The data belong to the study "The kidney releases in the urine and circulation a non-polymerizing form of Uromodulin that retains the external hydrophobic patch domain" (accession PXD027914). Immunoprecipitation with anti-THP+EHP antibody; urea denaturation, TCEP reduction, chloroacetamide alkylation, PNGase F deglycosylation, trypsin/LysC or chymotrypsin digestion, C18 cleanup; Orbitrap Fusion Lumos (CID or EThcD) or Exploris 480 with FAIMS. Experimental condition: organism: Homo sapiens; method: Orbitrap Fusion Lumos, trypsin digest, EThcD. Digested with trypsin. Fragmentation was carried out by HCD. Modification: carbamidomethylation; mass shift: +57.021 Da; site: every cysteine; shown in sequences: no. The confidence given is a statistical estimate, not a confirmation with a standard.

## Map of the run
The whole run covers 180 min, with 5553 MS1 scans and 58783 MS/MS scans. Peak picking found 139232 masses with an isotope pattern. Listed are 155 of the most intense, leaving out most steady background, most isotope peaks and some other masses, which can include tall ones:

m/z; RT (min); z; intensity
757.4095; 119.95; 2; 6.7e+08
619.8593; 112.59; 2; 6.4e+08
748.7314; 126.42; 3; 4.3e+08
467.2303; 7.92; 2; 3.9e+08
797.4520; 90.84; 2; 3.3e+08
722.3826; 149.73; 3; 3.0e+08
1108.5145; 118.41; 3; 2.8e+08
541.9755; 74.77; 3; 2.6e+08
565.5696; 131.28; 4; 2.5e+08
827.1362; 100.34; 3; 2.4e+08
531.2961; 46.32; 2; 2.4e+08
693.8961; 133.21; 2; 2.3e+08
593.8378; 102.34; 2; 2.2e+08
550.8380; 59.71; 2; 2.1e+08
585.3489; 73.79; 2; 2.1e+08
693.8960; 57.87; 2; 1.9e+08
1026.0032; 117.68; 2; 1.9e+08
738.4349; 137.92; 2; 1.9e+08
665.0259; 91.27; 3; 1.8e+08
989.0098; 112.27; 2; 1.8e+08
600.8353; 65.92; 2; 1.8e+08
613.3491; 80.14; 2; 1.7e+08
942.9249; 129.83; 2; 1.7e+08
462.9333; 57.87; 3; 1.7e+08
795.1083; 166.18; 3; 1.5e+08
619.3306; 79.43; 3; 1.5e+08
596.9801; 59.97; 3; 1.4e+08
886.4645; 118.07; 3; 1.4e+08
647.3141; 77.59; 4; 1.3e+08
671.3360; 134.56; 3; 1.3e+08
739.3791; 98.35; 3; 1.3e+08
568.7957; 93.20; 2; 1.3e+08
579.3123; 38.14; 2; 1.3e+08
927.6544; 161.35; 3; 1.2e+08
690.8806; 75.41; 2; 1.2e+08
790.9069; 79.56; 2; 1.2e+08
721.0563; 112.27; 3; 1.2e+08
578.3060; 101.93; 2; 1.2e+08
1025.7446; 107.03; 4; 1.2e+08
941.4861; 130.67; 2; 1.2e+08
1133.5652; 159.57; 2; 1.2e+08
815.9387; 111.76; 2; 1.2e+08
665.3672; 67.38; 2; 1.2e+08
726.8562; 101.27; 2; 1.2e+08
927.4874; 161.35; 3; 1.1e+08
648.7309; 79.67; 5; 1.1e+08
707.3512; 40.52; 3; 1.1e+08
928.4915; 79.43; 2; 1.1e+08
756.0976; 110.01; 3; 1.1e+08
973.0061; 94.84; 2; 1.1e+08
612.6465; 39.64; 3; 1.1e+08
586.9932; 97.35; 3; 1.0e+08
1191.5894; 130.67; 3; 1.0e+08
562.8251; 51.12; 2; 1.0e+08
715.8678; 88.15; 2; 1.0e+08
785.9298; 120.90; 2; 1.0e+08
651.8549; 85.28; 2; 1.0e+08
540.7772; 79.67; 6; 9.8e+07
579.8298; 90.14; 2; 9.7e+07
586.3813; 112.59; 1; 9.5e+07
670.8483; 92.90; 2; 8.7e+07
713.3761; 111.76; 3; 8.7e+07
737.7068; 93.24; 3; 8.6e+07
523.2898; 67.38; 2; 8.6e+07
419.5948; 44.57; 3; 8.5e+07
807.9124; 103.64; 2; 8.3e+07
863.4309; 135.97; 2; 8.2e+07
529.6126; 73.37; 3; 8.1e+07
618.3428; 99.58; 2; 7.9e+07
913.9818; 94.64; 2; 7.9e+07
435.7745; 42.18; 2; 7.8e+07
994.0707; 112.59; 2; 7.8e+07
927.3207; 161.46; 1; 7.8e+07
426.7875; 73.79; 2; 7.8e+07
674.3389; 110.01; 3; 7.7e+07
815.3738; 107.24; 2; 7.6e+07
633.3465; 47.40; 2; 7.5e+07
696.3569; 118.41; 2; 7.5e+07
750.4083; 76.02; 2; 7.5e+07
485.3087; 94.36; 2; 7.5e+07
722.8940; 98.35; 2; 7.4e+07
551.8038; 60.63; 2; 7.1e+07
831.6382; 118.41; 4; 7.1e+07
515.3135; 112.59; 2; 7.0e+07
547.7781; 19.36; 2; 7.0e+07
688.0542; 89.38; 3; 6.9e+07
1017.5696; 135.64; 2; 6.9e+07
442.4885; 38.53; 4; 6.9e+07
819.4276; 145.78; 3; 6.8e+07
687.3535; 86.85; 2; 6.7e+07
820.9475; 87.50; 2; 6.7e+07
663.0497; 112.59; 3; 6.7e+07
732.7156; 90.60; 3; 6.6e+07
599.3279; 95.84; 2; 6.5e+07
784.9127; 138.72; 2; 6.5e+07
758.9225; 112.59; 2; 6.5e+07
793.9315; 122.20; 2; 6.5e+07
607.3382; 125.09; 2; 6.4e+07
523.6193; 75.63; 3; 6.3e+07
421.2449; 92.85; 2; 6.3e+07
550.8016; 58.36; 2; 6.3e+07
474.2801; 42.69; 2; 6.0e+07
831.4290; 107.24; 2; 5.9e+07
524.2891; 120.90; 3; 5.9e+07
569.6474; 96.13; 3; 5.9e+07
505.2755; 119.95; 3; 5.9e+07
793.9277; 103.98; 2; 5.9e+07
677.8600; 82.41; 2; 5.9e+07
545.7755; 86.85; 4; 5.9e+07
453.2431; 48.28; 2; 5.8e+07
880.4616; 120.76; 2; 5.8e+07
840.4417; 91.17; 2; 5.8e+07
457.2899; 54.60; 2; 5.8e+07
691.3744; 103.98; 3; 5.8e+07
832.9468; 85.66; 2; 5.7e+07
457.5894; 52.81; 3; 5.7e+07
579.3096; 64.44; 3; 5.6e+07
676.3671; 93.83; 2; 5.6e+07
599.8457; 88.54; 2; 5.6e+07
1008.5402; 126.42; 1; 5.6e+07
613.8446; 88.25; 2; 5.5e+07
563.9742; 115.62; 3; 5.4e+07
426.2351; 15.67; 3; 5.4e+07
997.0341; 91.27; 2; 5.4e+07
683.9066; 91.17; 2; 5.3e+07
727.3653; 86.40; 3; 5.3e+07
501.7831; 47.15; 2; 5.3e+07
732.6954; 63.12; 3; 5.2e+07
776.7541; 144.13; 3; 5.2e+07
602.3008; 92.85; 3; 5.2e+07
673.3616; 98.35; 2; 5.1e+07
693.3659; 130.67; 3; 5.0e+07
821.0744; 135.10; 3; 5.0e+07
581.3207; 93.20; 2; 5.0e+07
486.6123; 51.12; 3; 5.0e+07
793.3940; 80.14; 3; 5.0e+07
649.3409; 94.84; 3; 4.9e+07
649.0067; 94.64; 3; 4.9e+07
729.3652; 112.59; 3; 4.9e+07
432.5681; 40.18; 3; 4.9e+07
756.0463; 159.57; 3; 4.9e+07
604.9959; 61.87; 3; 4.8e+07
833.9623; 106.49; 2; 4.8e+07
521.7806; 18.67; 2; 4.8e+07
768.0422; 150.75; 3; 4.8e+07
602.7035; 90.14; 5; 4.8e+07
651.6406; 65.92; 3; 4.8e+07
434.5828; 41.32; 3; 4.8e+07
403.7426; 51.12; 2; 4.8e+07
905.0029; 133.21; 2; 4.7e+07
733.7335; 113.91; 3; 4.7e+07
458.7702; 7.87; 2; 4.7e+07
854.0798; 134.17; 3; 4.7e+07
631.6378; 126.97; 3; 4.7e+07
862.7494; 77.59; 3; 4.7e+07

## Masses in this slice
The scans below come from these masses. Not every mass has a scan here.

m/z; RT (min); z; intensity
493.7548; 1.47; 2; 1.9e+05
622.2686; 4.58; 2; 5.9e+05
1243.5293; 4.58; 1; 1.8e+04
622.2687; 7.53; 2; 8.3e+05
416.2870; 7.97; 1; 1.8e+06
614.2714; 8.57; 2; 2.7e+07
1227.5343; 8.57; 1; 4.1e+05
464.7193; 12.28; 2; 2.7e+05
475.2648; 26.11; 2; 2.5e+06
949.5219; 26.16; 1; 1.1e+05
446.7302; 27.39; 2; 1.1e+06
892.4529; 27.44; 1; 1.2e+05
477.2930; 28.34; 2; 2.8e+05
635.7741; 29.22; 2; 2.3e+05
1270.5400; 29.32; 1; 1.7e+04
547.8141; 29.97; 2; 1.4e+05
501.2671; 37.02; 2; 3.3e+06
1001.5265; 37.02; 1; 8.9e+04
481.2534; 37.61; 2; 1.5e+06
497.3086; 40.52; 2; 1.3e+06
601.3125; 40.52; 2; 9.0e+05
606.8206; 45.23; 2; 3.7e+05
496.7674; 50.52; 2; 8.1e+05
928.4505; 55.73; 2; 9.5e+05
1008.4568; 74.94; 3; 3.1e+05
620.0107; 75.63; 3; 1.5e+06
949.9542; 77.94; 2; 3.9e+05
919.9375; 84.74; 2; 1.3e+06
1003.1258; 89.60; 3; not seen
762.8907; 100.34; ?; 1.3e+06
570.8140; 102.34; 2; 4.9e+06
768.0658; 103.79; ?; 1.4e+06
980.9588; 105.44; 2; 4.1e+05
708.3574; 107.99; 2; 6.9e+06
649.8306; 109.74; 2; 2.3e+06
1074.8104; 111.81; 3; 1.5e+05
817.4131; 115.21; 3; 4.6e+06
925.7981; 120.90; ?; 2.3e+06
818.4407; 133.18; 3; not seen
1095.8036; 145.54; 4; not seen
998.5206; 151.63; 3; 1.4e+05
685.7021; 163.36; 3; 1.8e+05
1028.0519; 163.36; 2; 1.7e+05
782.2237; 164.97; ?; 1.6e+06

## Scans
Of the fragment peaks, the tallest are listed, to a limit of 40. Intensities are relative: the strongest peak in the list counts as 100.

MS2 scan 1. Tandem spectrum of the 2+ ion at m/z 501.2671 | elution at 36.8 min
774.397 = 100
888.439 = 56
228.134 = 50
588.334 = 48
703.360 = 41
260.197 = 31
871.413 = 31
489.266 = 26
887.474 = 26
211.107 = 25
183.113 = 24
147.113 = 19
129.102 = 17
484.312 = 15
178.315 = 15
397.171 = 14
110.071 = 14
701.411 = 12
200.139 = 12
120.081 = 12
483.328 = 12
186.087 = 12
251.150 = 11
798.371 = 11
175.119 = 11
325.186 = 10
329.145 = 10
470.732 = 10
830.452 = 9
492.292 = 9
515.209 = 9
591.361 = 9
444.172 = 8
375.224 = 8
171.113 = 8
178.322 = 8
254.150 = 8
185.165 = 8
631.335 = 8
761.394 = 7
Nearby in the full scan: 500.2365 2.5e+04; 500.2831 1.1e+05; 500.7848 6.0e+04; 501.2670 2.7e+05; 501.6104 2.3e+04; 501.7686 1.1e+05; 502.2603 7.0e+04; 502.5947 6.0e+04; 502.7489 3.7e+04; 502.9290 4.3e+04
Best candidate: LNADVNDLK, 99%
Fragment assignments: 129.102 y1-H2O; 147.113 y1; 186.087 int(NA); 200.139 a2; 211.107 b2-NH3; 228.134 b2; 260.197 y2; 329.145 int(DVN); 375.224 y3; 397.171 b4-NH3; 444.172 int(DVND); 489.266 y4; 588.334 y5; 703.360 y6; 774.397 y7; 871.413 y8-NH3; 888.439 y8

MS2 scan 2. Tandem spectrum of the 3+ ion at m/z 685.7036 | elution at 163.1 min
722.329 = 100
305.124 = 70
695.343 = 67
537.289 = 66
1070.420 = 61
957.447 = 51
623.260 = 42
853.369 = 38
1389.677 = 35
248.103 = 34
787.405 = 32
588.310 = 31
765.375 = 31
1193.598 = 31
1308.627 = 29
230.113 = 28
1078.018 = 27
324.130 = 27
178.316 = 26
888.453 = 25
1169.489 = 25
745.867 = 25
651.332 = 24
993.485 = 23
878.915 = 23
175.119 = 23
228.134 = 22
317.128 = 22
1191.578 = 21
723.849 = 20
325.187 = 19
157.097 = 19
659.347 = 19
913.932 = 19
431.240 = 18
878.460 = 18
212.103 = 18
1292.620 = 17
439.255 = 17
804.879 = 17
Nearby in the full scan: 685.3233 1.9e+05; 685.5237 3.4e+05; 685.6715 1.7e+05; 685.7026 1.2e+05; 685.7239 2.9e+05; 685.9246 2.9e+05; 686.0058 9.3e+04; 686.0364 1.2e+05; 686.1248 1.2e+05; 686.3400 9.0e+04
Best candidate: GATIPILDLAMATGAAGLQDR, 90%
Fragment assignments: 175.119 y1; 212.103 b3-H2O; 230.113 b3; 325.187 b4-H2O; 439.255 int(PILD); 588.310 y5; 659.347 y6; 695.343 y14 2+; 787.405 y8; 888.453 y9; 1389.677 y14
Likely also present: DAHPMAVMCGVVGALSAFYHDSLDINNPQHR (5+, m/z 685.32): 324.130 b3; 537.289 y4; 623.260 b6; 651.332 y5; 722.329 b7; 765.375 y6; 853.369 b8; 878.460 y7; 993.485 y8; 1070.420 b10; 1169.489 b11; 1193.598 y10; 1308.627 y11

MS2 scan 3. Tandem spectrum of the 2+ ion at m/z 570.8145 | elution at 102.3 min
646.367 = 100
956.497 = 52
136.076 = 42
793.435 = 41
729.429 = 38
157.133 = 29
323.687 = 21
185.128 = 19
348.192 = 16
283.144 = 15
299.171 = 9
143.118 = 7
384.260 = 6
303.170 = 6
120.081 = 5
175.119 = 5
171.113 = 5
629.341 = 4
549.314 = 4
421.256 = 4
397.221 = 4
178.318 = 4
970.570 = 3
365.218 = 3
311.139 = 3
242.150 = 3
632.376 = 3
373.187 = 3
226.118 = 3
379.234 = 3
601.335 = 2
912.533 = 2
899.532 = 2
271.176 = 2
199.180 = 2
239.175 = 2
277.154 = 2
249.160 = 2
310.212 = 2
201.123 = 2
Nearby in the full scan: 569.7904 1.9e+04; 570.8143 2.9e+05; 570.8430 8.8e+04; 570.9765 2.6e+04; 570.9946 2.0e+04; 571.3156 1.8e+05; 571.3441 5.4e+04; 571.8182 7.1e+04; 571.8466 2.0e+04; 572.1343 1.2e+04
Best candidate: ALYFPQFVR, 99%
Fragment assignments: 120.081 immonium F; 136.076 immonium Y; 157.133 a2; 175.119 y1; 185.128 b2; 226.118 int(PQ); 249.160 int(LY-CO); 277.154 int(LY); 283.144 int(YF-CO); 311.139 int(YF); 323.687 y5 2+; 348.192 b3; 373.187 int(FPQ); 397.221 y6 2+; 421.256 y3; 549.314 y4; 629.341 y5-NH3; 646.367 y5; 793.435 y6; 956.497 y7

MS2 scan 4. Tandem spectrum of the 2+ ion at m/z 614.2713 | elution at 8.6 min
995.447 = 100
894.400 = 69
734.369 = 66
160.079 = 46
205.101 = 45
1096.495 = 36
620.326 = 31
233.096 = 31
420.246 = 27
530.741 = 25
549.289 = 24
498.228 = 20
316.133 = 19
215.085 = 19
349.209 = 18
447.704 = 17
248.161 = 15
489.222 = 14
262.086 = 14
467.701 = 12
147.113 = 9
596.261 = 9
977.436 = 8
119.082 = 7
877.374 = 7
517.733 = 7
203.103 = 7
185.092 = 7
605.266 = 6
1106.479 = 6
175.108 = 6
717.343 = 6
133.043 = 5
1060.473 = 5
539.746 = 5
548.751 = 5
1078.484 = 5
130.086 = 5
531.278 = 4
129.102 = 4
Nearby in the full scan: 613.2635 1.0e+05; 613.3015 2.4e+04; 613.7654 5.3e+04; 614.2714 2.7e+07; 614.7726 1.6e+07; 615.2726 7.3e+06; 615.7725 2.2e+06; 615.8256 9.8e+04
Best candidate: MTTCNAEATTK, 99%
Fragment assignments: 129.102 y1-H2O; 130.086 y1-NH3; 133.043 immonium C(cam); 147.113 y1; 175.108 int(TT-CO); 185.092 int(TT-H2O); 203.103 int(TT); 205.101 a2; 215.085 b2-H2O; 233.096 b2; 248.161 y2; 262.086 int(TC); 316.133 b3-H2O; 349.209 y3; 420.246 y4; 447.704 y8 2+; 489.222 y9-H2O 2+; 498.228 y9 2+; 531.278 y5-H2O; 539.746 y10-H2O 2+; 548.751 y10 2+; 549.289 y5; 605.266 precursor-H2O 2+; 620.326 y6; 717.343 y7-NH3; 734.369 y7; 877.374 y8-NH3; 894.400 y8; 977.436 y9-H2O; 995.447 y9; 1078.484 y10-H2O; 1096.495 y10

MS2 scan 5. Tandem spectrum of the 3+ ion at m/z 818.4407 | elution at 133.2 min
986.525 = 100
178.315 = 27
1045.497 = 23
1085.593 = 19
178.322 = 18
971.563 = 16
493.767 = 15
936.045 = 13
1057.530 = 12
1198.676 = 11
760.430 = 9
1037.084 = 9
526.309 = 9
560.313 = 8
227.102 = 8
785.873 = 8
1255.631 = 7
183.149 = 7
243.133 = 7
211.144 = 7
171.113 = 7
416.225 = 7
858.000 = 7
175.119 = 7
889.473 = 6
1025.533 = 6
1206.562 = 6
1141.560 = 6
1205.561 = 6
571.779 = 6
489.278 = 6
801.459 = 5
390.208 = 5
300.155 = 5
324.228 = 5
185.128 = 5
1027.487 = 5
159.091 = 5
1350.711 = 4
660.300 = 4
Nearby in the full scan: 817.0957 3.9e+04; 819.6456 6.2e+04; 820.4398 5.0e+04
Best candidate: IAMASEGLSGQPLLVPESLAVSQR, 70%; alternatively IAMASEGLSGQPLLVPESIAVSQR, 25%
Mass alone cannot separate the I and L versions.
Fragment assignments (first sequence): 171.113 int(GL); 175.119 y1; 183.149 int(PL-CO); 185.128 b2; 211.144 int(PL); 227.102 int(PE); 300.155 int(EGL); 324.228 int(PLL); 390.208 y3; 489.278 y4; 493.767 y9 2+; 560.313 y5; 660.300 b7; 760.430 y7; 889.473 y8; 986.525 y9; 1027.487 b11-H2O; 1045.497 b11; 1085.593 y10; 1198.676 y11; 1255.631 b13; 1350.711 b14-H2O

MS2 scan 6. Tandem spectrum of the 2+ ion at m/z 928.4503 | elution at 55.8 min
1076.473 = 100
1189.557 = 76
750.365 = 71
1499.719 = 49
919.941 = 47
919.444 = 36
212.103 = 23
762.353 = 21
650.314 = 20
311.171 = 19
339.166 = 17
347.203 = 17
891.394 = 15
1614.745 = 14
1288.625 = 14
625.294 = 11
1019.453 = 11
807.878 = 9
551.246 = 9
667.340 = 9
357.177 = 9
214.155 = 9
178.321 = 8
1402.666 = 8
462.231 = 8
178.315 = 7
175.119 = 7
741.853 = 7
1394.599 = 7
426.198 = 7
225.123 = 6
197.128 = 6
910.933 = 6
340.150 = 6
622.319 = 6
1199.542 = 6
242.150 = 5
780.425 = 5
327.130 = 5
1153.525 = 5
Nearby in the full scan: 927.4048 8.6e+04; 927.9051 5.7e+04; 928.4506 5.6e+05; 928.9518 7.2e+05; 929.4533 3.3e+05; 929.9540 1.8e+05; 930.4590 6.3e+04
Best candidate: QLDPNVIGQEHYDTAR, 99%
Fragment assignments: 175.119 y1; 212.103 int(PN); 214.155 a2; 225.123 b2-NH3; 242.150 b2; 311.171 int(PNV); 327.130 int(DPN); 339.166 b3-H2O; 340.150 b3-NH3; 347.203 y3; 357.177 b3; 426.198 int(DPNV); 462.231 y4; 551.246 b5-NH3; 625.294 y5; 650.314 b6-NH3; 667.340 b6; 741.853 y13-NH3 2+; 750.365 y13 2+; 762.353 y6; 780.425 b7; 807.878 y14 2+; 891.394 y7; 919.444 precursor-H2O 2+; 919.941 precursor-NH3 2+; 1019.453 y8; 1076.473 y9; 1189.557 y10; 1288.625 y11; 1402.666 y12; 1499.719 y13; 1614.745 y14

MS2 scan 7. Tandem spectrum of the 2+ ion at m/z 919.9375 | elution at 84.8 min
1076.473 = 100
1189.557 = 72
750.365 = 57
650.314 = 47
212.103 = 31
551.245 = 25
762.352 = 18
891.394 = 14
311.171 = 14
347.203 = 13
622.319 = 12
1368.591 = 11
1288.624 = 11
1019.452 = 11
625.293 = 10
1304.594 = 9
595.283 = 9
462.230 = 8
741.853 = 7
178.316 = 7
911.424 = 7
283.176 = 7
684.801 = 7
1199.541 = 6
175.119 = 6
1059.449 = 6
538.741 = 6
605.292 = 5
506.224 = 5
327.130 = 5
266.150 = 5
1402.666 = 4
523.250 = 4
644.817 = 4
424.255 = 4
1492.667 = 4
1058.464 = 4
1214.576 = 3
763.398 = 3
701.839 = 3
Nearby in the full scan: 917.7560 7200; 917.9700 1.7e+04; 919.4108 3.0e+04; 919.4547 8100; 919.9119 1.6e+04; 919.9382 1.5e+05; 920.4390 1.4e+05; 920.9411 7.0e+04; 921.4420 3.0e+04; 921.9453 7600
Relative to scan 6, the neutral mass is about 17.03 Da lighter. Recurring here: scan 6's y6, y7, y8, y9, y10, y11, y12 and y13 2+. Shifted by that mass: that scan's b6 to 650.314, b7 to 763.398.
Best candidate: [-17.0265]-QLDPNVIGQEHYDTAR, 99%
Fragment assignments: 175.119 y1; 212.103 int(PN); 311.171 int(PNV); 327.130 int(DPN); 347.203 y3; 424.255 int(PNVI); 462.230 y4; 523.250 a5; 538.741 y9 2+; 551.245 b5; 595.283 y10 2+; 622.319 a6; 625.293 y5; 644.817 y11 2+; 650.314 b6; 701.839 y12 2+; 741.853 y13-NH3 2+; 750.365 y13 2+; 762.352 y6; 763.398 b7; 891.394 y7; 911.424 precursor-NH3 2+; 1019.452 y8; 1058.464 y9-H2O; 1059.449 y9-NH3; 1076.473 y9; 1189.557 y10; 1214.576 b11; 1288.624 y11; 1402.666 y12; 1492.667 b13

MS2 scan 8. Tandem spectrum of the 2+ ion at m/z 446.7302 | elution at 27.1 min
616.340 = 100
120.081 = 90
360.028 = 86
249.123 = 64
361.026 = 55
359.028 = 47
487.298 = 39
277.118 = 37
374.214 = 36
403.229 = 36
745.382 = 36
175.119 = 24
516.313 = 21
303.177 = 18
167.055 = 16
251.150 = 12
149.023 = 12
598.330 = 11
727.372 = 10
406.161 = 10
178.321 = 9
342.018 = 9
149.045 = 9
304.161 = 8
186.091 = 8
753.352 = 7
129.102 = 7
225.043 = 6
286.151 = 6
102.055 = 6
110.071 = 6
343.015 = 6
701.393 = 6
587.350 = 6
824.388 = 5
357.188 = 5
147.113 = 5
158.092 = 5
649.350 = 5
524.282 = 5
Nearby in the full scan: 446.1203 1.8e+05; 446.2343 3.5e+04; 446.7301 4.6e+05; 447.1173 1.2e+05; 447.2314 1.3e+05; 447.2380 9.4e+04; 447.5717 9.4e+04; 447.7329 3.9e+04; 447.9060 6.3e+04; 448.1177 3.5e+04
Best candidate: FEELAGAR, 99%
Fragment assignments: 102.055 immonium E; 120.081 immonium F; 158.092 y1-NH3; 175.119 y1; 249.123 a2; 277.118 b2; 286.151 y3-NH3; 303.177 y3; 357.188 y4-NH3; 374.214 y4; 406.161 b3; 487.298 y5; 598.330 y6-H2O; 616.340 y6; 727.372 y7-H2O; 745.382 y7

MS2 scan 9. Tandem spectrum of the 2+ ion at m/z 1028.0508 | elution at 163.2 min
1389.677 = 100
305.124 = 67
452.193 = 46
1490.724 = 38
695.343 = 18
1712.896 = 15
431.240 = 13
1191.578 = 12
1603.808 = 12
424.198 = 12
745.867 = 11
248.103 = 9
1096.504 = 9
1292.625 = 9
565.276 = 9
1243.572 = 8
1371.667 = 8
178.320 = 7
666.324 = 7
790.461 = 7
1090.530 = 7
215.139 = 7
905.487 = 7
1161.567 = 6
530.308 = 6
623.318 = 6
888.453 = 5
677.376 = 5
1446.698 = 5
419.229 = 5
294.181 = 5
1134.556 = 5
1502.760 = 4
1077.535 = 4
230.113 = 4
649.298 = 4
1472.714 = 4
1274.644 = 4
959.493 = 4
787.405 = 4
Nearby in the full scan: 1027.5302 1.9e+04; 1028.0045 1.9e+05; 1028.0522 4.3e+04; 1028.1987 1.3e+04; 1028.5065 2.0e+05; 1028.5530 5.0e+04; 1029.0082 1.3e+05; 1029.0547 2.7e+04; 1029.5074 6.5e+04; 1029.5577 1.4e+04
Same neutral mass as scan 2, at another charge and at about the same time. Recurring here: scan 2's b3, y8, y9, y14 and y14 2+.
Best candidate: GATIPILDLAMATGAAGLQDR, 99%
Fragment assignments: 230.113 b3; 695.343 y14 2+; 787.405 y8; 888.453 y9; 959.493 y10; 1090.530 y11; 1161.567 y12; 1274.644 y13; 1371.667 y14-H2O; 1389.677 y14; 1502.760 y15; 1712.896 y17

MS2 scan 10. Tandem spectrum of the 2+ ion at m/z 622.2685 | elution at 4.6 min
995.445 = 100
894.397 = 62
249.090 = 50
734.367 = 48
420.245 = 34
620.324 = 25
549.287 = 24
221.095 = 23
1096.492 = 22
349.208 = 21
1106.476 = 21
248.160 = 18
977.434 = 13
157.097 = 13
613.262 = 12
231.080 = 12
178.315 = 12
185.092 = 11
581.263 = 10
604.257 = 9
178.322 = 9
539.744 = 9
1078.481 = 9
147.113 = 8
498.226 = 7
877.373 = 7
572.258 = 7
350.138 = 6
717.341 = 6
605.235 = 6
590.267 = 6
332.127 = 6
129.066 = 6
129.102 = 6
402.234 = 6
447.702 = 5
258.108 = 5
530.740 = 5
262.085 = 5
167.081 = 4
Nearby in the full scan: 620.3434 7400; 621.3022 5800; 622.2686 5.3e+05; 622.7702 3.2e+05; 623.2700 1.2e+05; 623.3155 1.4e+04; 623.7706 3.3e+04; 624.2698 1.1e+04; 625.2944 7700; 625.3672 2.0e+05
Compared with scan 4, the neutral mass is about 15.99 Da heavier. Shared peaks include that scan's y5, y6, y7, y8, y8 2+, y9, y9 2+ and y10. Moved by the same mass: that scan's b2 to 249.090.
Best candidate: M[+15.9949]TTCNAEATTK, 99%
Fragment assignments: 129.102 y1-H2O; 147.113 y1; 185.092 b2-CH4SO; 221.095 a2; 231.080 b2-H2O; 248.160 y2; 249.090 b2; 262.085 int(TC); 332.127 b3-H2O; 349.208 y3; 350.138 b3; 402.234 y4-H2O; 420.245 y4; 447.702 y8 2+; 498.226 y9 2+; 539.744 y10-H2O 2+; 549.287 y5; 590.267 precursor-CH4SO 2+; 613.262 precursor-H2O 2+; 620.324 y6; 717.341 y7-NH3; 734.367 y7; 877.373 y8-NH3; 894.397 y8; 977.434 y9-H2O; 995.445 y9; 1078.481 y10-H2O; 1096.492 y10

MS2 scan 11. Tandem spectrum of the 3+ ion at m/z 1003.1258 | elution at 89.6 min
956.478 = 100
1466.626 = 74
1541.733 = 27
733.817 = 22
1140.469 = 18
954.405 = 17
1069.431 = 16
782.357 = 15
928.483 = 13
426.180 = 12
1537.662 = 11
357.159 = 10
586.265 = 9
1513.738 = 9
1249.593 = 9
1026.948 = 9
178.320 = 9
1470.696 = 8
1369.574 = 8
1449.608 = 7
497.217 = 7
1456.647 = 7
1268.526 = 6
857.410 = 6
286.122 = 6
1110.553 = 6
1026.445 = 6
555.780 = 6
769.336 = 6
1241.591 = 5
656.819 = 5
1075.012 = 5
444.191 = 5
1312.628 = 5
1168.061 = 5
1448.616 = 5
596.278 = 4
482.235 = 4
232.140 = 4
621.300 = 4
Best candidate: TGQLDRDAVPGMASAAPTQADGDWNSYGR, 99%
Fragment assignments: 232.140 y2; 286.122 int(PGM); 357.159 int(PGMA); 444.191 int(PGMAS); 482.235 y4; 555.780 b11 2+; 596.278 y5; 621.300 b12 2+; 656.819 b13 2+; 733.817 y13 2+; 769.336 y14 2+; 782.357 y6; 857.410 b8; 928.483 a9; 954.405 y8; 956.478 b9; 1026.445 y20 2+; 1026.948 y20 2+ 13C; 1069.431 y9; 1110.553 b11; 1140.469 y10; 1241.591 b12; 1268.526 y11; 1312.628 b13; 1369.574 y12; 1448.616 y13-H2O; 1449.608 y13-NH3; 1466.626 y13; 1470.696 b15; 1513.738 a16; 1537.662 y14; 1541.733 b16

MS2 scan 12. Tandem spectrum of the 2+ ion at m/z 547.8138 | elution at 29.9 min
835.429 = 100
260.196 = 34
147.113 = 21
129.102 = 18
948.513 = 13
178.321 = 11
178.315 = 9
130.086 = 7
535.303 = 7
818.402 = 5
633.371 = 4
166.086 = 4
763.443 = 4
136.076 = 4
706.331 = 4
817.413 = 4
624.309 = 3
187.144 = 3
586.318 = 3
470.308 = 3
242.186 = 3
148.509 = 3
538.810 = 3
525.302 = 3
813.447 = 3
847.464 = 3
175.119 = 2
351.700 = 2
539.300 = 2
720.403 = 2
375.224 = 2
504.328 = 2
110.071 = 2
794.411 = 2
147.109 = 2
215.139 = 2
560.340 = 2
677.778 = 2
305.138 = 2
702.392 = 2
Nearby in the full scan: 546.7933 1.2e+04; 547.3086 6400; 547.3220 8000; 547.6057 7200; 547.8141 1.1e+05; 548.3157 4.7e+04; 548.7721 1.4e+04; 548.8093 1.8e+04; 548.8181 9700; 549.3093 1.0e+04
Best candidate: RVLTYSDLK, 99%
Fragment assignments: 129.102 y1-H2O; 130.086 y1-NH3; 136.076 immonium Y; 147.113 y1; 187.144 int(LT-CO); 215.139 int(LT); 242.186 y2-H2O; 260.196 y2; 351.700 b6-H2O 2+; 375.224 y3; 470.308 b4; 538.810 precursor-H2O 2+; 539.300 precursor-NH3 2+; 633.371 b5; 702.392 b6-H2O; 720.403 b6; 817.413 b7-H2O; 818.402 b7-NH3; 835.429 b7; 948.513 b8

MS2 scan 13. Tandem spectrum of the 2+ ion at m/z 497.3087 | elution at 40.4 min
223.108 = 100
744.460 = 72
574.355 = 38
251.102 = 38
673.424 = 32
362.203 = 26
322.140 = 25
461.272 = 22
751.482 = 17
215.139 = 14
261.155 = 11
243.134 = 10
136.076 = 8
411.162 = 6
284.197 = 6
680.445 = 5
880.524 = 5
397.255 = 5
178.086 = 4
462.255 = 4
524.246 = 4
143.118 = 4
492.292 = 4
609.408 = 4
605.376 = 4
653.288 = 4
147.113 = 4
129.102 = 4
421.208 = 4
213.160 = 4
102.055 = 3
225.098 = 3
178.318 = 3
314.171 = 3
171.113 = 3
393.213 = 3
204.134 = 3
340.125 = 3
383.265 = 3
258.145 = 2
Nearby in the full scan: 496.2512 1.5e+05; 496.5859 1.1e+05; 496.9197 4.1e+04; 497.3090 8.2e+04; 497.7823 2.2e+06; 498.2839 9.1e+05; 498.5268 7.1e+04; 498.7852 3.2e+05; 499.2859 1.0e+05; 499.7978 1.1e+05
Best candidate: LEAALVHIK, 90%
Fragment assignments: 102.055 immonium E; 129.102 y1-H2O; 147.113 y1; 215.139 a2; 243.134 b2; 314.171 b3; 397.255 y3; 609.408 y5; 680.445 y6; 751.482 y7; 880.524 y8
Likely also present: SYAVIVTGGK (2+, m/z 497.78): 204.134 y2; 251.102 b2; 261.155 y3; 322.140 b3; 362.203 y4; 421.208 b4; 461.272 y5; 574.355 y6; 673.424 y7; 744.460 y8

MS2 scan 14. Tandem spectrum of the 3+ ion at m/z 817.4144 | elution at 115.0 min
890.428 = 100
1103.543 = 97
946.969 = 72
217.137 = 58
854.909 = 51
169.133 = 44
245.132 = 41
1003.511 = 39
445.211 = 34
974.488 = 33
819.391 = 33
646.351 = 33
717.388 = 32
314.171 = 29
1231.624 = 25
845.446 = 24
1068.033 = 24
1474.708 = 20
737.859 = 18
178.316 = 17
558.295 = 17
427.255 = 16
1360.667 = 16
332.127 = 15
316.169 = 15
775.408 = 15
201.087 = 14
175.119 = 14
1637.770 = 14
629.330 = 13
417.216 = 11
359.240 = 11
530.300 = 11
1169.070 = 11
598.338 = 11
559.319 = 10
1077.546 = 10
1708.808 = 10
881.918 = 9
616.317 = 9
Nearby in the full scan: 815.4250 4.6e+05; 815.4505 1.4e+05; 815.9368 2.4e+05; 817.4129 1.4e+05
Best candidate: LMAELLAAYNEKEEQASAEALR, 99%
Fragment assignments: 175.119 y1; 201.087 int(AE); 217.137 a2; 245.132 b2; 314.171 int(AEL); 316.169 b3; 332.127 int(MAE); 359.240 y3; 417.216 a4; 427.255 int(AELL); 445.211 b4; 530.300 a5; 558.295 b5; 559.319 y5; 616.317 y11 2+; 629.330 y6-NH3; 646.351 y6; 717.388 y7; 737.859 y13 2+; 819.391 y14 2+; 845.446 y8; 854.909 y15 2+; 881.918 y16-NH3 2+; 890.428 y16 2+; 946.969 y17 2+; 974.488 y9; 1003.511 y18 2+; 1068.033 y19 2+; 1169.070 y21 2+; 1231.624 y11; 1360.667 y12; 1474.708 y13; 1637.770 y14; 1708.808 y15

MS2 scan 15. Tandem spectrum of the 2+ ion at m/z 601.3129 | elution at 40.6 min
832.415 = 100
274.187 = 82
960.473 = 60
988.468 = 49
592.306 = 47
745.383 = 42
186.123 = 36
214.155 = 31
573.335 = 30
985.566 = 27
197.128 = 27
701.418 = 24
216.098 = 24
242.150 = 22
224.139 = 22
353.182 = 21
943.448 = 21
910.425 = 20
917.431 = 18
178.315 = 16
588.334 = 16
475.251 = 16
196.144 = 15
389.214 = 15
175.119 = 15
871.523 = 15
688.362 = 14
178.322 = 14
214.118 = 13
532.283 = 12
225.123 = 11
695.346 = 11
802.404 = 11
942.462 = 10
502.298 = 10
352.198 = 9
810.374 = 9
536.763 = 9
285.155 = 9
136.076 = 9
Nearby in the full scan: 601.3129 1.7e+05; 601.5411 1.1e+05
Best candidate: QLQSGDALDVR, 99%
Fragment assignments: 175.119 y1; 214.155 a2; 224.139 b2-H2O; 225.123 b2-NH3; 242.150 b2; 274.187 y2; 352.198 b3-H2O; 353.182 b3-NH3; 389.214 y3; 502.298 y4; 573.335 y5; 592.306 precursor-H2O 2+; 688.362 y6; 745.383 y7; 832.415 y8; 910.425 b9-H2O; 942.462 y9-H2O; 943.448 y9-NH3; 960.473 y9
Likely also present: SQNGLLLAQEK (2+, m/z 600.83): 216.098 b2; 475.251 y4; 588.334 y5; 701.418 y6; 871.523 y8; 985.566 y9

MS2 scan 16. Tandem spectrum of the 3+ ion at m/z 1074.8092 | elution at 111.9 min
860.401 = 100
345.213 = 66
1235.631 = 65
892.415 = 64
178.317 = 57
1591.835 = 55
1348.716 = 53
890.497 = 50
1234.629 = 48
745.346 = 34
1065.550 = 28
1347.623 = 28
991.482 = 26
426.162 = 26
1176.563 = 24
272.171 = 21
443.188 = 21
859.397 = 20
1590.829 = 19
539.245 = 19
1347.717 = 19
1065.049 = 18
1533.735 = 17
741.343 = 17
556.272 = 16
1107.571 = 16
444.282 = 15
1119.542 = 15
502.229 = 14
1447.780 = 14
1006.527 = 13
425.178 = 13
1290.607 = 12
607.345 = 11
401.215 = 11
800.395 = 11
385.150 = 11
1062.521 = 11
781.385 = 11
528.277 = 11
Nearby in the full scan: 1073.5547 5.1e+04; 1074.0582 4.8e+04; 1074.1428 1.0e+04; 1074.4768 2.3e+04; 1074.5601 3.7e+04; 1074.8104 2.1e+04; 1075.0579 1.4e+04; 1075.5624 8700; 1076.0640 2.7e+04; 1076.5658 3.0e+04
Best candidate: WSEVINSDADTYAGSNYGNGGAVFTQDEPR as its M+2 isotope, 80%; alternatively something else, 20%
Fragment assignments: 272.171 y2; 385.150 b3-H2O; 401.215 y3; 502.229 b4; 745.346 y6; 892.415 y7; 991.482 y8; 1062.521 y9; 1119.542 y10; 1176.563 y11; 1290.607 y12; 1347.623 y13

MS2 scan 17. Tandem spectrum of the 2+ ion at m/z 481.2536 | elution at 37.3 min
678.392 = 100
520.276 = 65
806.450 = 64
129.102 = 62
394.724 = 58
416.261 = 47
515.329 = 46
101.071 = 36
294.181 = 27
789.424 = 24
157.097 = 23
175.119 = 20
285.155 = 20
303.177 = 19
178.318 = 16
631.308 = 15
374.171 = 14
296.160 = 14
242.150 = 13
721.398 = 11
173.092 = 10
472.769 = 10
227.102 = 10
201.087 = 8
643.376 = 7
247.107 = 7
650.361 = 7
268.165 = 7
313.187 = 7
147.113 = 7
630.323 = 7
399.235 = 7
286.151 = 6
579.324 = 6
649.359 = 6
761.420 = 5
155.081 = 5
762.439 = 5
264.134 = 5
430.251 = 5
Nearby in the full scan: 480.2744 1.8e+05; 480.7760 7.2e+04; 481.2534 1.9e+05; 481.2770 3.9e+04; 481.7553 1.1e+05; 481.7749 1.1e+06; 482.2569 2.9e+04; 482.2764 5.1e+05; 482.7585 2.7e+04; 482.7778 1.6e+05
Best candidate: EALQPEFK, 70%; alternatively something else, 30%
Fragment assignments: 101.071 immonium Q; 129.102 y1-H2O; 147.113 y1; 173.092 a2; 201.087 b2; 294.181 y2; 296.160 b3-H2O; 520.276 y4; 630.323 y5-H2O; 631.308 y5-NH3; 761.420 y6
Likely also present: QLAAYIQR (2+, m/z 481.77): 175.119 y1; 242.150 b2; 303.177 y2; 313.187 b3; 416.261 y3; 579.324 y4; 650.361 y5; 721.398 y6

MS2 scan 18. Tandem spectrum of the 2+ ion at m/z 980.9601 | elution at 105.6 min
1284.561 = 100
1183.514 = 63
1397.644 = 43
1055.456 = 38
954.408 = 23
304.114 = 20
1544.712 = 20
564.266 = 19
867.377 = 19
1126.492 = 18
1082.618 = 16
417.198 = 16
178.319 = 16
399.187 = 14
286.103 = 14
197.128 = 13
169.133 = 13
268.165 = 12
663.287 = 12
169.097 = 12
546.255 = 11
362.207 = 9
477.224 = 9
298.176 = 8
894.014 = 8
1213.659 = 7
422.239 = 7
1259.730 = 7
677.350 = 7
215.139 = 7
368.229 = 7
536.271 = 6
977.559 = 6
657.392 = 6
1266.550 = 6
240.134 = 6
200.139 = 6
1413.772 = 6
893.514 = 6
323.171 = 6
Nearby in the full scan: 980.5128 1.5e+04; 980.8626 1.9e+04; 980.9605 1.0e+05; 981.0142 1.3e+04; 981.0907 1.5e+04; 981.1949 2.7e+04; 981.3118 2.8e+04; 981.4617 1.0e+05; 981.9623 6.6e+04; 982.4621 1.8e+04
Best candidate: SDTLFITGATSGFGEACAR, 99%
Fragment assignments: 197.128 int(TL-H2O); 215.139 int(TL); 286.103 b3-H2O; 304.114 b3; 362.207 int(TLF); 399.187 b4-H2O; 417.198 b4; 477.224 y4; 536.271 a5; 546.255 b5-H2O; 564.266 b5; 663.287 y6; 677.350 b6; 867.377 y8; 954.408 y9; 1055.456 y10; 1126.492 y11; 1183.514 y12; 1266.550 y13-H2O; 1284.561 y13; 1397.644 y14; 1544.712 y15

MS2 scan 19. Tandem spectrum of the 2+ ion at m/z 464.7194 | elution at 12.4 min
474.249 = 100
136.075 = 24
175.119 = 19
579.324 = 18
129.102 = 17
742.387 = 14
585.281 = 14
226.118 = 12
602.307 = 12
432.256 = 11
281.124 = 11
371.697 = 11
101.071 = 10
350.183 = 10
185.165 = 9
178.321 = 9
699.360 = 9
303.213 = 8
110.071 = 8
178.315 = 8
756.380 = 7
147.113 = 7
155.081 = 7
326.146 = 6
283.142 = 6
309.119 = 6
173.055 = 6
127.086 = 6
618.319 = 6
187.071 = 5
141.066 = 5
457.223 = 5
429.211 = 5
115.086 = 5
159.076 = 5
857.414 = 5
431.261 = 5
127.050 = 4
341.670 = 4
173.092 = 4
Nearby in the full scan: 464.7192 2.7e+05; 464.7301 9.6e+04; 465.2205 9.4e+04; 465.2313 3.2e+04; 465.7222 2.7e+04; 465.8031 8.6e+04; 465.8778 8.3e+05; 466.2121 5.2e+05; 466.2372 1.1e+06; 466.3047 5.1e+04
Best candidate: GDGPQPAMR, 99%
Fragment assignments: 101.071 immonium Q; 127.086 int(GP-CO); 155.081 int(GP); 173.055 b2; 175.119 y1; 226.118 int(PQ); 283.142 int(GPQ); 309.119 b4-H2O; 341.670 y6-NH3 2+; 350.183 y6 2+; 457.223 y4-NH3; 474.249 y4; 585.281 y5-NH3; 602.307 y5; 699.360 y6; 756.380 y7

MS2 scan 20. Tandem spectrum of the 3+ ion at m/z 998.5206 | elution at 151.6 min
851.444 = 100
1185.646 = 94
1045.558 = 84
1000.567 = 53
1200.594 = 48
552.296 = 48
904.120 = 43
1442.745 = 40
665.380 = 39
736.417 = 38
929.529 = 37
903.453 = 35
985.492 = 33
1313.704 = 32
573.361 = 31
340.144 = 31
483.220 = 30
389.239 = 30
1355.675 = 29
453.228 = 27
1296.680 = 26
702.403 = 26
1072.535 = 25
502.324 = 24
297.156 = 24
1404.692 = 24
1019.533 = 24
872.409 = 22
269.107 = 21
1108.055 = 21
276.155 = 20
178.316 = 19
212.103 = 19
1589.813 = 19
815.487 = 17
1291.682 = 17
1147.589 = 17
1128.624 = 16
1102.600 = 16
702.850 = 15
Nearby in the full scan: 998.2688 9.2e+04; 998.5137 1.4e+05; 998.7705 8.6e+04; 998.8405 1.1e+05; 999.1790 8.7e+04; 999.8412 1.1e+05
Best candidate: VALPNVGQAFSDFLDLQFKPTSKEEGR, 60%; alternatively something else, 40%
Fragment assignments: 903.453 y8; 904.120 y24 3+; 1072.535 y18 2+; 1108.055 y19 2+; 1200.594 y21 2+; 1355.675 y24 2+
Likely also present: MHAIVLADPAQADAFEQGQANLEALLEK (3+, m/z 998.51): 269.107 b2; 276.155 y2; 340.144 b3; 389.239 y3; 453.228 b4; 502.324 y4; 552.296 b5; 573.361 y5; 665.380 b6; 702.403 y6; 736.417 b7; 815.487 y7; 851.444 b8; 929.529 y8; 1000.567 y9; 1019.533 b10; 1128.624 y10; 1147.589 b11; 1185.646 y11; 1313.704 y12; 1404.692 b14; 1442.745 y13; 1589.813 y14

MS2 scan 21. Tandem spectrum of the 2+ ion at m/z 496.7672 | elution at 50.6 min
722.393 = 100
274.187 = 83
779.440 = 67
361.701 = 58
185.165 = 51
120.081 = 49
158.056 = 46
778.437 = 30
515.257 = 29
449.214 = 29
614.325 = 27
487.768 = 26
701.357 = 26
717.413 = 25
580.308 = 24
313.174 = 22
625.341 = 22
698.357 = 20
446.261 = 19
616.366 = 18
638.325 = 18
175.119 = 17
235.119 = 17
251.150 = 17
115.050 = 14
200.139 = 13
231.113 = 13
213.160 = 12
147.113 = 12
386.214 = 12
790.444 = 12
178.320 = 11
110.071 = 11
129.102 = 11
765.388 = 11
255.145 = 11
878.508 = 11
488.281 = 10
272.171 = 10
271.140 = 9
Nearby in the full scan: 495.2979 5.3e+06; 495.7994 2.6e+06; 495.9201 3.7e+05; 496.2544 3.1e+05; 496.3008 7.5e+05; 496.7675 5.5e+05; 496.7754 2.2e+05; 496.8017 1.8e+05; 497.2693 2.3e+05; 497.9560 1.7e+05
Best candidate: [+43.0058]-NLPHVDVR, 85%; alternatively something else, 15%
Fragment assignments: 110.071 immonium H; 158.056 b1; 175.119 y1; 271.140 b2; 274.187 y2; 313.174 y5 2+; 361.701 y6 2+; 449.214 int(PHVD); 488.281 y4; 625.341 y5; 722.393 y6

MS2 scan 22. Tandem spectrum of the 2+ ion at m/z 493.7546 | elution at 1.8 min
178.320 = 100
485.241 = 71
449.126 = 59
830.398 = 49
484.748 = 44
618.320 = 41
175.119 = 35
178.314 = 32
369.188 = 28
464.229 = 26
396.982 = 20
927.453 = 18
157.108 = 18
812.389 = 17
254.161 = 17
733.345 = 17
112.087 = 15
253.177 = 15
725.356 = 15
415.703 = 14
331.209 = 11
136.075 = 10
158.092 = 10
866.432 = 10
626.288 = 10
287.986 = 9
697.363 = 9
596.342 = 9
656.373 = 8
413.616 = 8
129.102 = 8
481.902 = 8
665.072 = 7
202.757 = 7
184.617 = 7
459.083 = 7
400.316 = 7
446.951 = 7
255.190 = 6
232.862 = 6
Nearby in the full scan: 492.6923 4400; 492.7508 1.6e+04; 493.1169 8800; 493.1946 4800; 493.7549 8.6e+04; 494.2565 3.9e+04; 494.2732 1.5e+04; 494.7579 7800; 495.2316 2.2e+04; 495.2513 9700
Best candidate: RPDEQVSR, 99%
Fragment assignments: 112.087 immonium R-NH3; 157.108 y1-H2O; 158.092 y1-NH3; 175.119 y1; 254.161 b2; 369.188 b3; 415.703 y7 2+; 484.748 precursor-H2O 2+; 485.241 precursor-NH3 2+; 618.320 y5; 626.288 b5; 697.363 a6; 725.356 b6; 733.345 y6; 812.389 b7; 830.398 y7

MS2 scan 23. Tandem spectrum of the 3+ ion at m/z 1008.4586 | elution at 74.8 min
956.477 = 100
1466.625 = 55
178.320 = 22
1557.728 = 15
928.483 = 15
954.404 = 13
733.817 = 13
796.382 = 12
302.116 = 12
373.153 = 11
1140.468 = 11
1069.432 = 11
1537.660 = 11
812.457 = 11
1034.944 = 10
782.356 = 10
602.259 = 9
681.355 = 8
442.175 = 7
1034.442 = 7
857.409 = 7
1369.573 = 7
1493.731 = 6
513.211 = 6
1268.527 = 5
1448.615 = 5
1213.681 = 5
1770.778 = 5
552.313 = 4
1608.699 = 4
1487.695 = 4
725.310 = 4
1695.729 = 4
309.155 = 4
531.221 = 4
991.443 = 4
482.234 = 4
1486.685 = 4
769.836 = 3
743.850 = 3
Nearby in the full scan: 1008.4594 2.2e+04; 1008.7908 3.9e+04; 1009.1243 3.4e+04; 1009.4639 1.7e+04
Relative to scan 11, this peptide measures about 16.00 Da heavier. Shared peaks include that scan's y8, y9, y10, y11, y12, y13, y13 2+ and y14. Shifted by that mass, divided by the ion's charge: scan 11's b15 to 1486.685, b16 to 1557.728, y20 2+ to 1034.442.
Best candidate: TGQLDRDAVPGM[+15.9949]ASAAPTQADGDWNSYGR, 90%
Fragment assignments: 302.116 int(PGM[+15.9949]); 373.153 int(PGM[+15.9949]A); 482.234 y4; 531.221 int(PGM[+15.9949]ASA); 725.310 y13-NH3 2+; 733.817 y13 2+; 743.850 b15 2+; 782.356 y6; 857.409 b8; 928.483 a9; 954.404 y8; 956.477 b9; 1034.442 y20 2+; 1034.944 y20 2+ 13C; 1069.432 y9; 1140.468 y10; 1268.527 y11; 1369.573 y12; 1448.615 y13-H2O; 1466.625 y13; 1486.685 b15; 1487.695 b15 13C; 1493.731 b16-CH4SO; 1537.660 y14; 1557.728 b16; 1608.699 y15; 1695.729 y16

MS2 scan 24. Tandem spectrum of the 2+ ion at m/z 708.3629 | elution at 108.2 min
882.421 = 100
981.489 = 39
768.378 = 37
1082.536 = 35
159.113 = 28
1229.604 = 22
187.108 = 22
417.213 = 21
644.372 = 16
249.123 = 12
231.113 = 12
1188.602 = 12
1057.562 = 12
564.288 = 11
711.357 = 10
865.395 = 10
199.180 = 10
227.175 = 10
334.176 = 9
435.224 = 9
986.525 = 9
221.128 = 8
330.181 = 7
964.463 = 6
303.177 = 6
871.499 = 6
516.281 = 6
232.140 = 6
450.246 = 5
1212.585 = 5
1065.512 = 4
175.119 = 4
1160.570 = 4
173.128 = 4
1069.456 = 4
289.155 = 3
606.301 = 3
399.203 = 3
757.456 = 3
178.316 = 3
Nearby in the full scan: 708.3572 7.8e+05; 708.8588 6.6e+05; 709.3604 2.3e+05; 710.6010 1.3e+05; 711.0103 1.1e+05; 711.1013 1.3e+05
Best candidate: SVFTVNGFNFAGR, 90%
Fragment assignments: 159.113 a2; 175.119 y1; 187.108 b2; 221.128 int(FT-CO); 231.113 int(FT-H2O); 232.140 y2; 249.123 int(FT); 303.177 y3; 334.176 b3; 417.213 b4-H2O; 435.224 b4; 450.246 y4; 516.281 b5-H2O; 564.288 y5; 606.301 y11-H2O 2+; 711.357 y6; 768.378 y7; 865.395 y8-NH3; 882.421 y8; 964.463 y9-NH3; 981.489 y9; 1065.512 y10-NH3; 1082.536 y10; 1212.585 y11-NH3; 1229.604 y11

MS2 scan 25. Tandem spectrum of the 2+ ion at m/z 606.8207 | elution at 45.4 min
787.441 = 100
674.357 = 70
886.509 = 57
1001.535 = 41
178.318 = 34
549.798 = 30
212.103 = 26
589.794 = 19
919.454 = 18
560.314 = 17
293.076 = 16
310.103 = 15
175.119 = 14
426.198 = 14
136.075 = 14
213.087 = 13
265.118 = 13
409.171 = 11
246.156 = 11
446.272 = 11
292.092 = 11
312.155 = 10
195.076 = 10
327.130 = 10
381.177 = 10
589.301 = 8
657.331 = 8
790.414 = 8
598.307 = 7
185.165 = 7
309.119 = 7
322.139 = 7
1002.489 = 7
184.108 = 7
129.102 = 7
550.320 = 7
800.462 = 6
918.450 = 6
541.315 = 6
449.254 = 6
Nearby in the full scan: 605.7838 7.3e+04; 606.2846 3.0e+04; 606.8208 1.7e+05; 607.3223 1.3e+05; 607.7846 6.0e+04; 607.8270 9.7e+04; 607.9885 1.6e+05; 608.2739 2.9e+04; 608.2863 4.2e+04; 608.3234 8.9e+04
Best candidate: NPDVLNNSIAR, 99%
Fragment assignments: 175.119 y1; 184.108 a2; 195.076 b2-NH3; 212.103 b2; 213.087 int(PD); 246.156 y2; 309.119 b3-H2O; 310.103 b3-NH3; 312.155 int(PDV); 327.130 b3; 409.171 b4-NH3; 426.198 b4; 446.272 y4; 549.798 y10 2+; 560.314 y5; 598.307 precursor-NH3 2+; 657.331 y6-NH3; 674.357 y6; 787.441 y7; 886.509 y8; 1001.535 y9

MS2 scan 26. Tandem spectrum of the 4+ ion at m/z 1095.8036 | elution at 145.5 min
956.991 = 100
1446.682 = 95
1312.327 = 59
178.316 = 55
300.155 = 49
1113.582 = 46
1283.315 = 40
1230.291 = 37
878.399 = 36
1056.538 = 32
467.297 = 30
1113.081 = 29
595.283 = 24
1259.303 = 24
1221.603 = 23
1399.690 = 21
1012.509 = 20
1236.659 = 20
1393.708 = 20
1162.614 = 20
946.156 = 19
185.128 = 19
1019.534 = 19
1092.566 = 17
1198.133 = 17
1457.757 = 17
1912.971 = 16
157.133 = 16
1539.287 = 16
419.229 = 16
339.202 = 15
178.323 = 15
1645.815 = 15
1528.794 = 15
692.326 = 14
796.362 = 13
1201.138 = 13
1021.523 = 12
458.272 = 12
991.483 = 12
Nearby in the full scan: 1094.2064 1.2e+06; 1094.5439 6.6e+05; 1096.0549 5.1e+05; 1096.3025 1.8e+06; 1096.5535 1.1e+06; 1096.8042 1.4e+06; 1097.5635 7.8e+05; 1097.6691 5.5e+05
Best candidate: LADFSASPAAMELYKENFAVLAQPGIAKPQTELPADYEQR, 90%
Fragment assignments: 157.133 a2; 185.128 b2; 300.155 b3; 339.202 int(PGIA); 467.297 int(PGIAK); 595.283 y4; 692.326 b7; 878.399 y7; 956.991 y17 2+; 991.483 y8; 1012.509 y18-NH3 2+; 1056.538 y19 2+; 1113.081 y20 2+; 1113.582 y20 2+ 13C; 1162.614 y21 2+; 1198.133 y22 2+; 1230.291 y33 3+; 1259.303 y34 3+; 1446.682 y12; 1645.815 y14; 1912.971 y17

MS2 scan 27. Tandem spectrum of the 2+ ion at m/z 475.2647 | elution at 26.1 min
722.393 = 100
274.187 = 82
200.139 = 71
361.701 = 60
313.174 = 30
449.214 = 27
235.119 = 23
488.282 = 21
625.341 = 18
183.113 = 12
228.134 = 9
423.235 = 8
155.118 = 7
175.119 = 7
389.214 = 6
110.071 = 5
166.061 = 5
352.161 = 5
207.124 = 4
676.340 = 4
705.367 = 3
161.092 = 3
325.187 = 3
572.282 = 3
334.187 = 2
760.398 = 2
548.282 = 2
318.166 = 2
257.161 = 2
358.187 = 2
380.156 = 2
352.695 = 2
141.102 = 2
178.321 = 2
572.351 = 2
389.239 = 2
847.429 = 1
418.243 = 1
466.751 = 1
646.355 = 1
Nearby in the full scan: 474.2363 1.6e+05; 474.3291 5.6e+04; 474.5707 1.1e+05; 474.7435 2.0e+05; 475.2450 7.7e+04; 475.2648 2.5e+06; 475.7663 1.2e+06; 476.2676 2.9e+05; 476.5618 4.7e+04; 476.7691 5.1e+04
Compared with scan 21, this peptide measures about 43.00 Da lighter. Recurring here: that scan's y1, y2, y4, y5, y5 2+, y6 and y6 2+. Shifted by that mass: that scan's b2 to 228.134.
Best candidate: NLPHVDVR, 99%
Fragment assignments: 110.071 immonium H; 175.119 y1; 200.139 a2; 207.124 int(PH-CO); 228.134 b2; 235.119 int(PH); 257.161 y2-NH3; 274.187 y2; 313.174 y5 2+; 325.187 b3; 334.187 int(PHV); 352.161 int(HVD); 352.695 y6-H2O 2+; 361.701 y6 2+; 389.214 y3; 418.243 y7 2+; 449.214 int(PHVD); 466.751 precursor-NH3 2+; 488.282 y4; 548.282 int(PHVDV); 625.341 y5; 676.340 b6; 705.367 y6-NH3; 722.393 y6
Likely also present: TSNAWLEK (2+, m/z 474.74): 389.239 y3; 646.355 y5; 760.398 y6; 847.429 y7

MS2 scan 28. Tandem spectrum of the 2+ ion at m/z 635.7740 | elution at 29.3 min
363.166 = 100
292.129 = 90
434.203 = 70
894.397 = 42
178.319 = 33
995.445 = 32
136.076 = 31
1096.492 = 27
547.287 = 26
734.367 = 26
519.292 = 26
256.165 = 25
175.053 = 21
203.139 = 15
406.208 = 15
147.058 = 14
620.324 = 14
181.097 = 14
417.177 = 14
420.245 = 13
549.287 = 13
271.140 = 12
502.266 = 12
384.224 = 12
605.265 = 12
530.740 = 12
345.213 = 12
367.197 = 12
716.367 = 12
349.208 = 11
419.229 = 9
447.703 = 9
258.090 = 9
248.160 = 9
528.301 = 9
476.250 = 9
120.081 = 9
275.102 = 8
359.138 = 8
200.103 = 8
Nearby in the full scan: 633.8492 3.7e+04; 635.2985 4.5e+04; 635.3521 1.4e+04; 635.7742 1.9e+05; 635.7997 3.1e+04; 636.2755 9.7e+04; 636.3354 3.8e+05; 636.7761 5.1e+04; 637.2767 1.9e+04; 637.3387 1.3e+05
Against scan 4, this peptide measures about 43.01 Da heavier. Shared peaks include scan 4's y4, y5, y6, y7, y8, y8 2+, y9 and y10.
Best candidate: [+43.0058]-MTTCNAEATTK, 90%
Fragment assignments: 147.058 a1; 175.053 b1; 248.160 y2; 258.090 b2-H2O; 349.208 y3; 359.138 b3-H2O; 420.245 y4; 447.703 y8 2+; 549.287 y5; 620.324 y6; 734.367 y7; 894.397 y8; 995.445 y9; 1096.492 y10

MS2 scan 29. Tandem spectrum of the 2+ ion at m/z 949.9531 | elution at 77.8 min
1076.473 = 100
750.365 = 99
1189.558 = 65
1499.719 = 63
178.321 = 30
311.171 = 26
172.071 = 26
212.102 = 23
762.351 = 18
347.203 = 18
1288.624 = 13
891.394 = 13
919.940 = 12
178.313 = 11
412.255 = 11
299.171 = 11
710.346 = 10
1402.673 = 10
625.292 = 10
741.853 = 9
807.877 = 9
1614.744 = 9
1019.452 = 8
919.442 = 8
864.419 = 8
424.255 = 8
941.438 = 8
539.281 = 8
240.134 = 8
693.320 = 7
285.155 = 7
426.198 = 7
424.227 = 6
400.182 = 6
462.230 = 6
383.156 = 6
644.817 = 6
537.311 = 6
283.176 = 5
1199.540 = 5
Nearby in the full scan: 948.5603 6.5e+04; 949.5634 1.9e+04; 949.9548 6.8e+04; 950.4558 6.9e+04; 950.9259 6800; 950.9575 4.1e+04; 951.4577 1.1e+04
Relative to scan 6, the neutral mass is about 43.01 Da heavier. The peaks in common include scan 6's y9, y10, y11, y12, y13, y13 2+, y14 and y14 2+. Shifted by that mass: scan 6's b2 to 285.155, b3 to 400.182, b6 to 710.346.
Best candidate: [+43.0058]-QLDPNVIGQEHYDTAR, 80%; alternatively something else, 20%
Fragment assignments: 172.071 b1; 212.102 int(PN); 285.155 b2; 299.171 int(IGQ); 311.171 int(PNV); 347.203 y3; 383.156 b3-NH3; 400.182 b3; 424.255 int(PNVI); 426.198 int(DPNV); 462.230 y4; 625.292 y5; 644.817 y11 2+; 693.320 b6-NH3; 710.346 b6; 741.853 y13-NH3 2+; 750.365 y13 2+; 762.351 y6; 807.877 y14 2+; 864.419 y15 2+; 891.394 y7; 941.438 precursor-NH3 2+; 1019.452 y8; 1076.473 y9; 1189.558 y10; 1288.624 y11; 1402.673 y12; 1499.719 y13; 1614.744 y14

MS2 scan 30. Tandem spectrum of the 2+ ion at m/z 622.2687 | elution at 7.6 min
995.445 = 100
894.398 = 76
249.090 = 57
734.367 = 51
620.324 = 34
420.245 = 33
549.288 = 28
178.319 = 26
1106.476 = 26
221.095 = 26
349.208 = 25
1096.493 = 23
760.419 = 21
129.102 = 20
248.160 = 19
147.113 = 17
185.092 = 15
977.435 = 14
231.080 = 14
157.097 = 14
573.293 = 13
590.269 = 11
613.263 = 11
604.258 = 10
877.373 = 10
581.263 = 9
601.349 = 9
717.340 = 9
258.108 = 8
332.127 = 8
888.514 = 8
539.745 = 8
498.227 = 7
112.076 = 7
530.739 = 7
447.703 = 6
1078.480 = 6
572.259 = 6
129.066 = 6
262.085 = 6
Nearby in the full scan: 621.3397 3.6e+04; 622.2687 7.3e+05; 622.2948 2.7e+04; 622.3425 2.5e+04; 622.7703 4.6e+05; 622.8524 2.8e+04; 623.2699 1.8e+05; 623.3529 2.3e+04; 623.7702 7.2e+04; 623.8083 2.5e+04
Same precursor as scan 10, but 3 min later. Shared peaks include that scan's y5, y6, y7, y8, y8 2+, y9, y9 2+ and y10.
Best candidate: M[+15.9949]TTCNAEATTK, 99%
Fragment assignments: 129.102 y1-H2O; 147.113 y1; 185.092 b2-CH4SO; 221.095 a2; 231.080 b2-H2O; 248.160 y2; 249.090 b2; 262.085 int(TC); 332.127 b3-H2O; 349.208 y3; 420.245 y4; 447.703 y8 2+; 498.227 y9 2+; 539.745 y10-H2O 2+; 549.288 y5; 590.269 precursor-CH4SO 2+; 613.263 precursor-H2O 2+; 620.324 y6; 717.340 y7-NH3; 734.367 y7; 877.373 y8-NH3; 894.398 y8; 977.435 y9-H2O; 995.445 y9; 1078.480 y10-H2O; 1096.493 y10

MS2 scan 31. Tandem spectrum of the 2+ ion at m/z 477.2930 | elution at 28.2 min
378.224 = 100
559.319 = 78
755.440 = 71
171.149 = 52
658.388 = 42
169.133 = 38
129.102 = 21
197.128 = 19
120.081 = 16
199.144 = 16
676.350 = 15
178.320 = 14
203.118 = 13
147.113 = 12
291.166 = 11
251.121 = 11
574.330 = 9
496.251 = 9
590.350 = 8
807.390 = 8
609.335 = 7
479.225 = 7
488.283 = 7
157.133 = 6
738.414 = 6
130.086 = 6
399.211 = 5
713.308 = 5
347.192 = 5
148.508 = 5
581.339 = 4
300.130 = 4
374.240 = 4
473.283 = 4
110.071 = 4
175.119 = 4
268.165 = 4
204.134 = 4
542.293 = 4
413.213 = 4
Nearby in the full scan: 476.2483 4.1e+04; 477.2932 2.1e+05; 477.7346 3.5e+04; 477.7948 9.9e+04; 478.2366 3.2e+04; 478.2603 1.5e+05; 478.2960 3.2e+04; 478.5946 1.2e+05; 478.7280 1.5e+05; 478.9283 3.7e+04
Best candidate: VVPVANNLK, 99%
Fragment assignments: 129.102 y1-H2O; 130.086 y1-NH3; 147.113 y1; 169.133 int(VP-CO); 171.149 a2; 197.128 int(VP); 199.144 b2; 268.165 int(PVA); 300.130 int(ANN); 374.240 y3; 378.224 y7 2+; 413.213 int(ANNL); 488.283 y4; 496.251 int(PVANN); 542.293 y5-NH3; 559.319 y5; 609.335 int(PVANNL); 658.388 y6; 738.414 y7-NH3; 755.440 y7

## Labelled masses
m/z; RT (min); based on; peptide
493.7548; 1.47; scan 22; RPDEQVSR
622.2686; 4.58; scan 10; M[+15.9949]TTCNAEATTK
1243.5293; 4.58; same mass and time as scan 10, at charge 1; M[+15.9949]TTCNAEATTK
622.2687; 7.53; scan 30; M[+15.9949]TTCNAEATTK
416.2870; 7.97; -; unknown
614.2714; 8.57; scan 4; MTTCNAEATTK
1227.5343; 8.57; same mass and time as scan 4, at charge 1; MTTCNAEATTK
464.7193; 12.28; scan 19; GDGPQPAMR
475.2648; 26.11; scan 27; NLPHVDVR
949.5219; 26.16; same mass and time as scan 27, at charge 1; NLPHVDVR
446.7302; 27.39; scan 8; FEELAGAR
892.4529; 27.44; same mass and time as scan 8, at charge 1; FEELAGAR
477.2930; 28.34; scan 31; VVPVANNLK
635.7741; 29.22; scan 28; [+43.0058]-MTTCNAEATTK
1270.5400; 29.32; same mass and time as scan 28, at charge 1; [+43.0058]-MTTCNAEATTK
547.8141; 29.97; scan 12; RVLTYSDLK
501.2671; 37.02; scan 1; LNADVNDLK
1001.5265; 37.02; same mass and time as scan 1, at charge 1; LNADVNDLK
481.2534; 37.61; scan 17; EALQPEFK (uncertain)
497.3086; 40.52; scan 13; LEAALVHIK
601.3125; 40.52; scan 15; QLQSGDALDVR
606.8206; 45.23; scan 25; NPDVLNNSIAR
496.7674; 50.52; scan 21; [+43.0058]-NLPHVDVR
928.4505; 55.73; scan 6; QLDPNVIGQEHYDTAR
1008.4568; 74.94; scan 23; TGQLDRDAVPGM[+15.9949]ASAAPTQADGDWNSYGR
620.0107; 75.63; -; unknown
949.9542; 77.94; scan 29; [+43.0058]-QLDPNVIGQEHYDTAR (uncertain)
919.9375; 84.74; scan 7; [-17.0265]-QLDPNVIGQEHYDTAR
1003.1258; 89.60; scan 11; TGQLDRDAVPGMASAAPTQADGDWNSYGR
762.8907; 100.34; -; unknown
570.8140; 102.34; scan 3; ALYFPQFVR
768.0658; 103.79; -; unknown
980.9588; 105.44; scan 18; SDTLFITGATSGFGEACAR
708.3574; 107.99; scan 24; SVFTVNGFNFAGR
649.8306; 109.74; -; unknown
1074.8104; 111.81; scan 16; WSEVINSDADTYAGSNYGNGGAVFTQDEPR as its M+2 isotope (uncertain)
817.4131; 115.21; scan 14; LMAELLAAYNEKEEQASAEALR
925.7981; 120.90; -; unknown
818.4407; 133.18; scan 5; IAMASEGLSGQPLLVPESLAVSQR (I or L uncertain)
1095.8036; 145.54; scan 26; LADFSASPAAMELYKENFAVLAQPGIAKPQTELPADYEQR
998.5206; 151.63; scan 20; VALPNVGQAFSDFLDLQFKPTSKEEGR (uncertain)
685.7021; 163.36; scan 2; GATIPILDLAMATGAAGLQDR
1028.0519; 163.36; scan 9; GATIPILDLAMATGAAGLQDR
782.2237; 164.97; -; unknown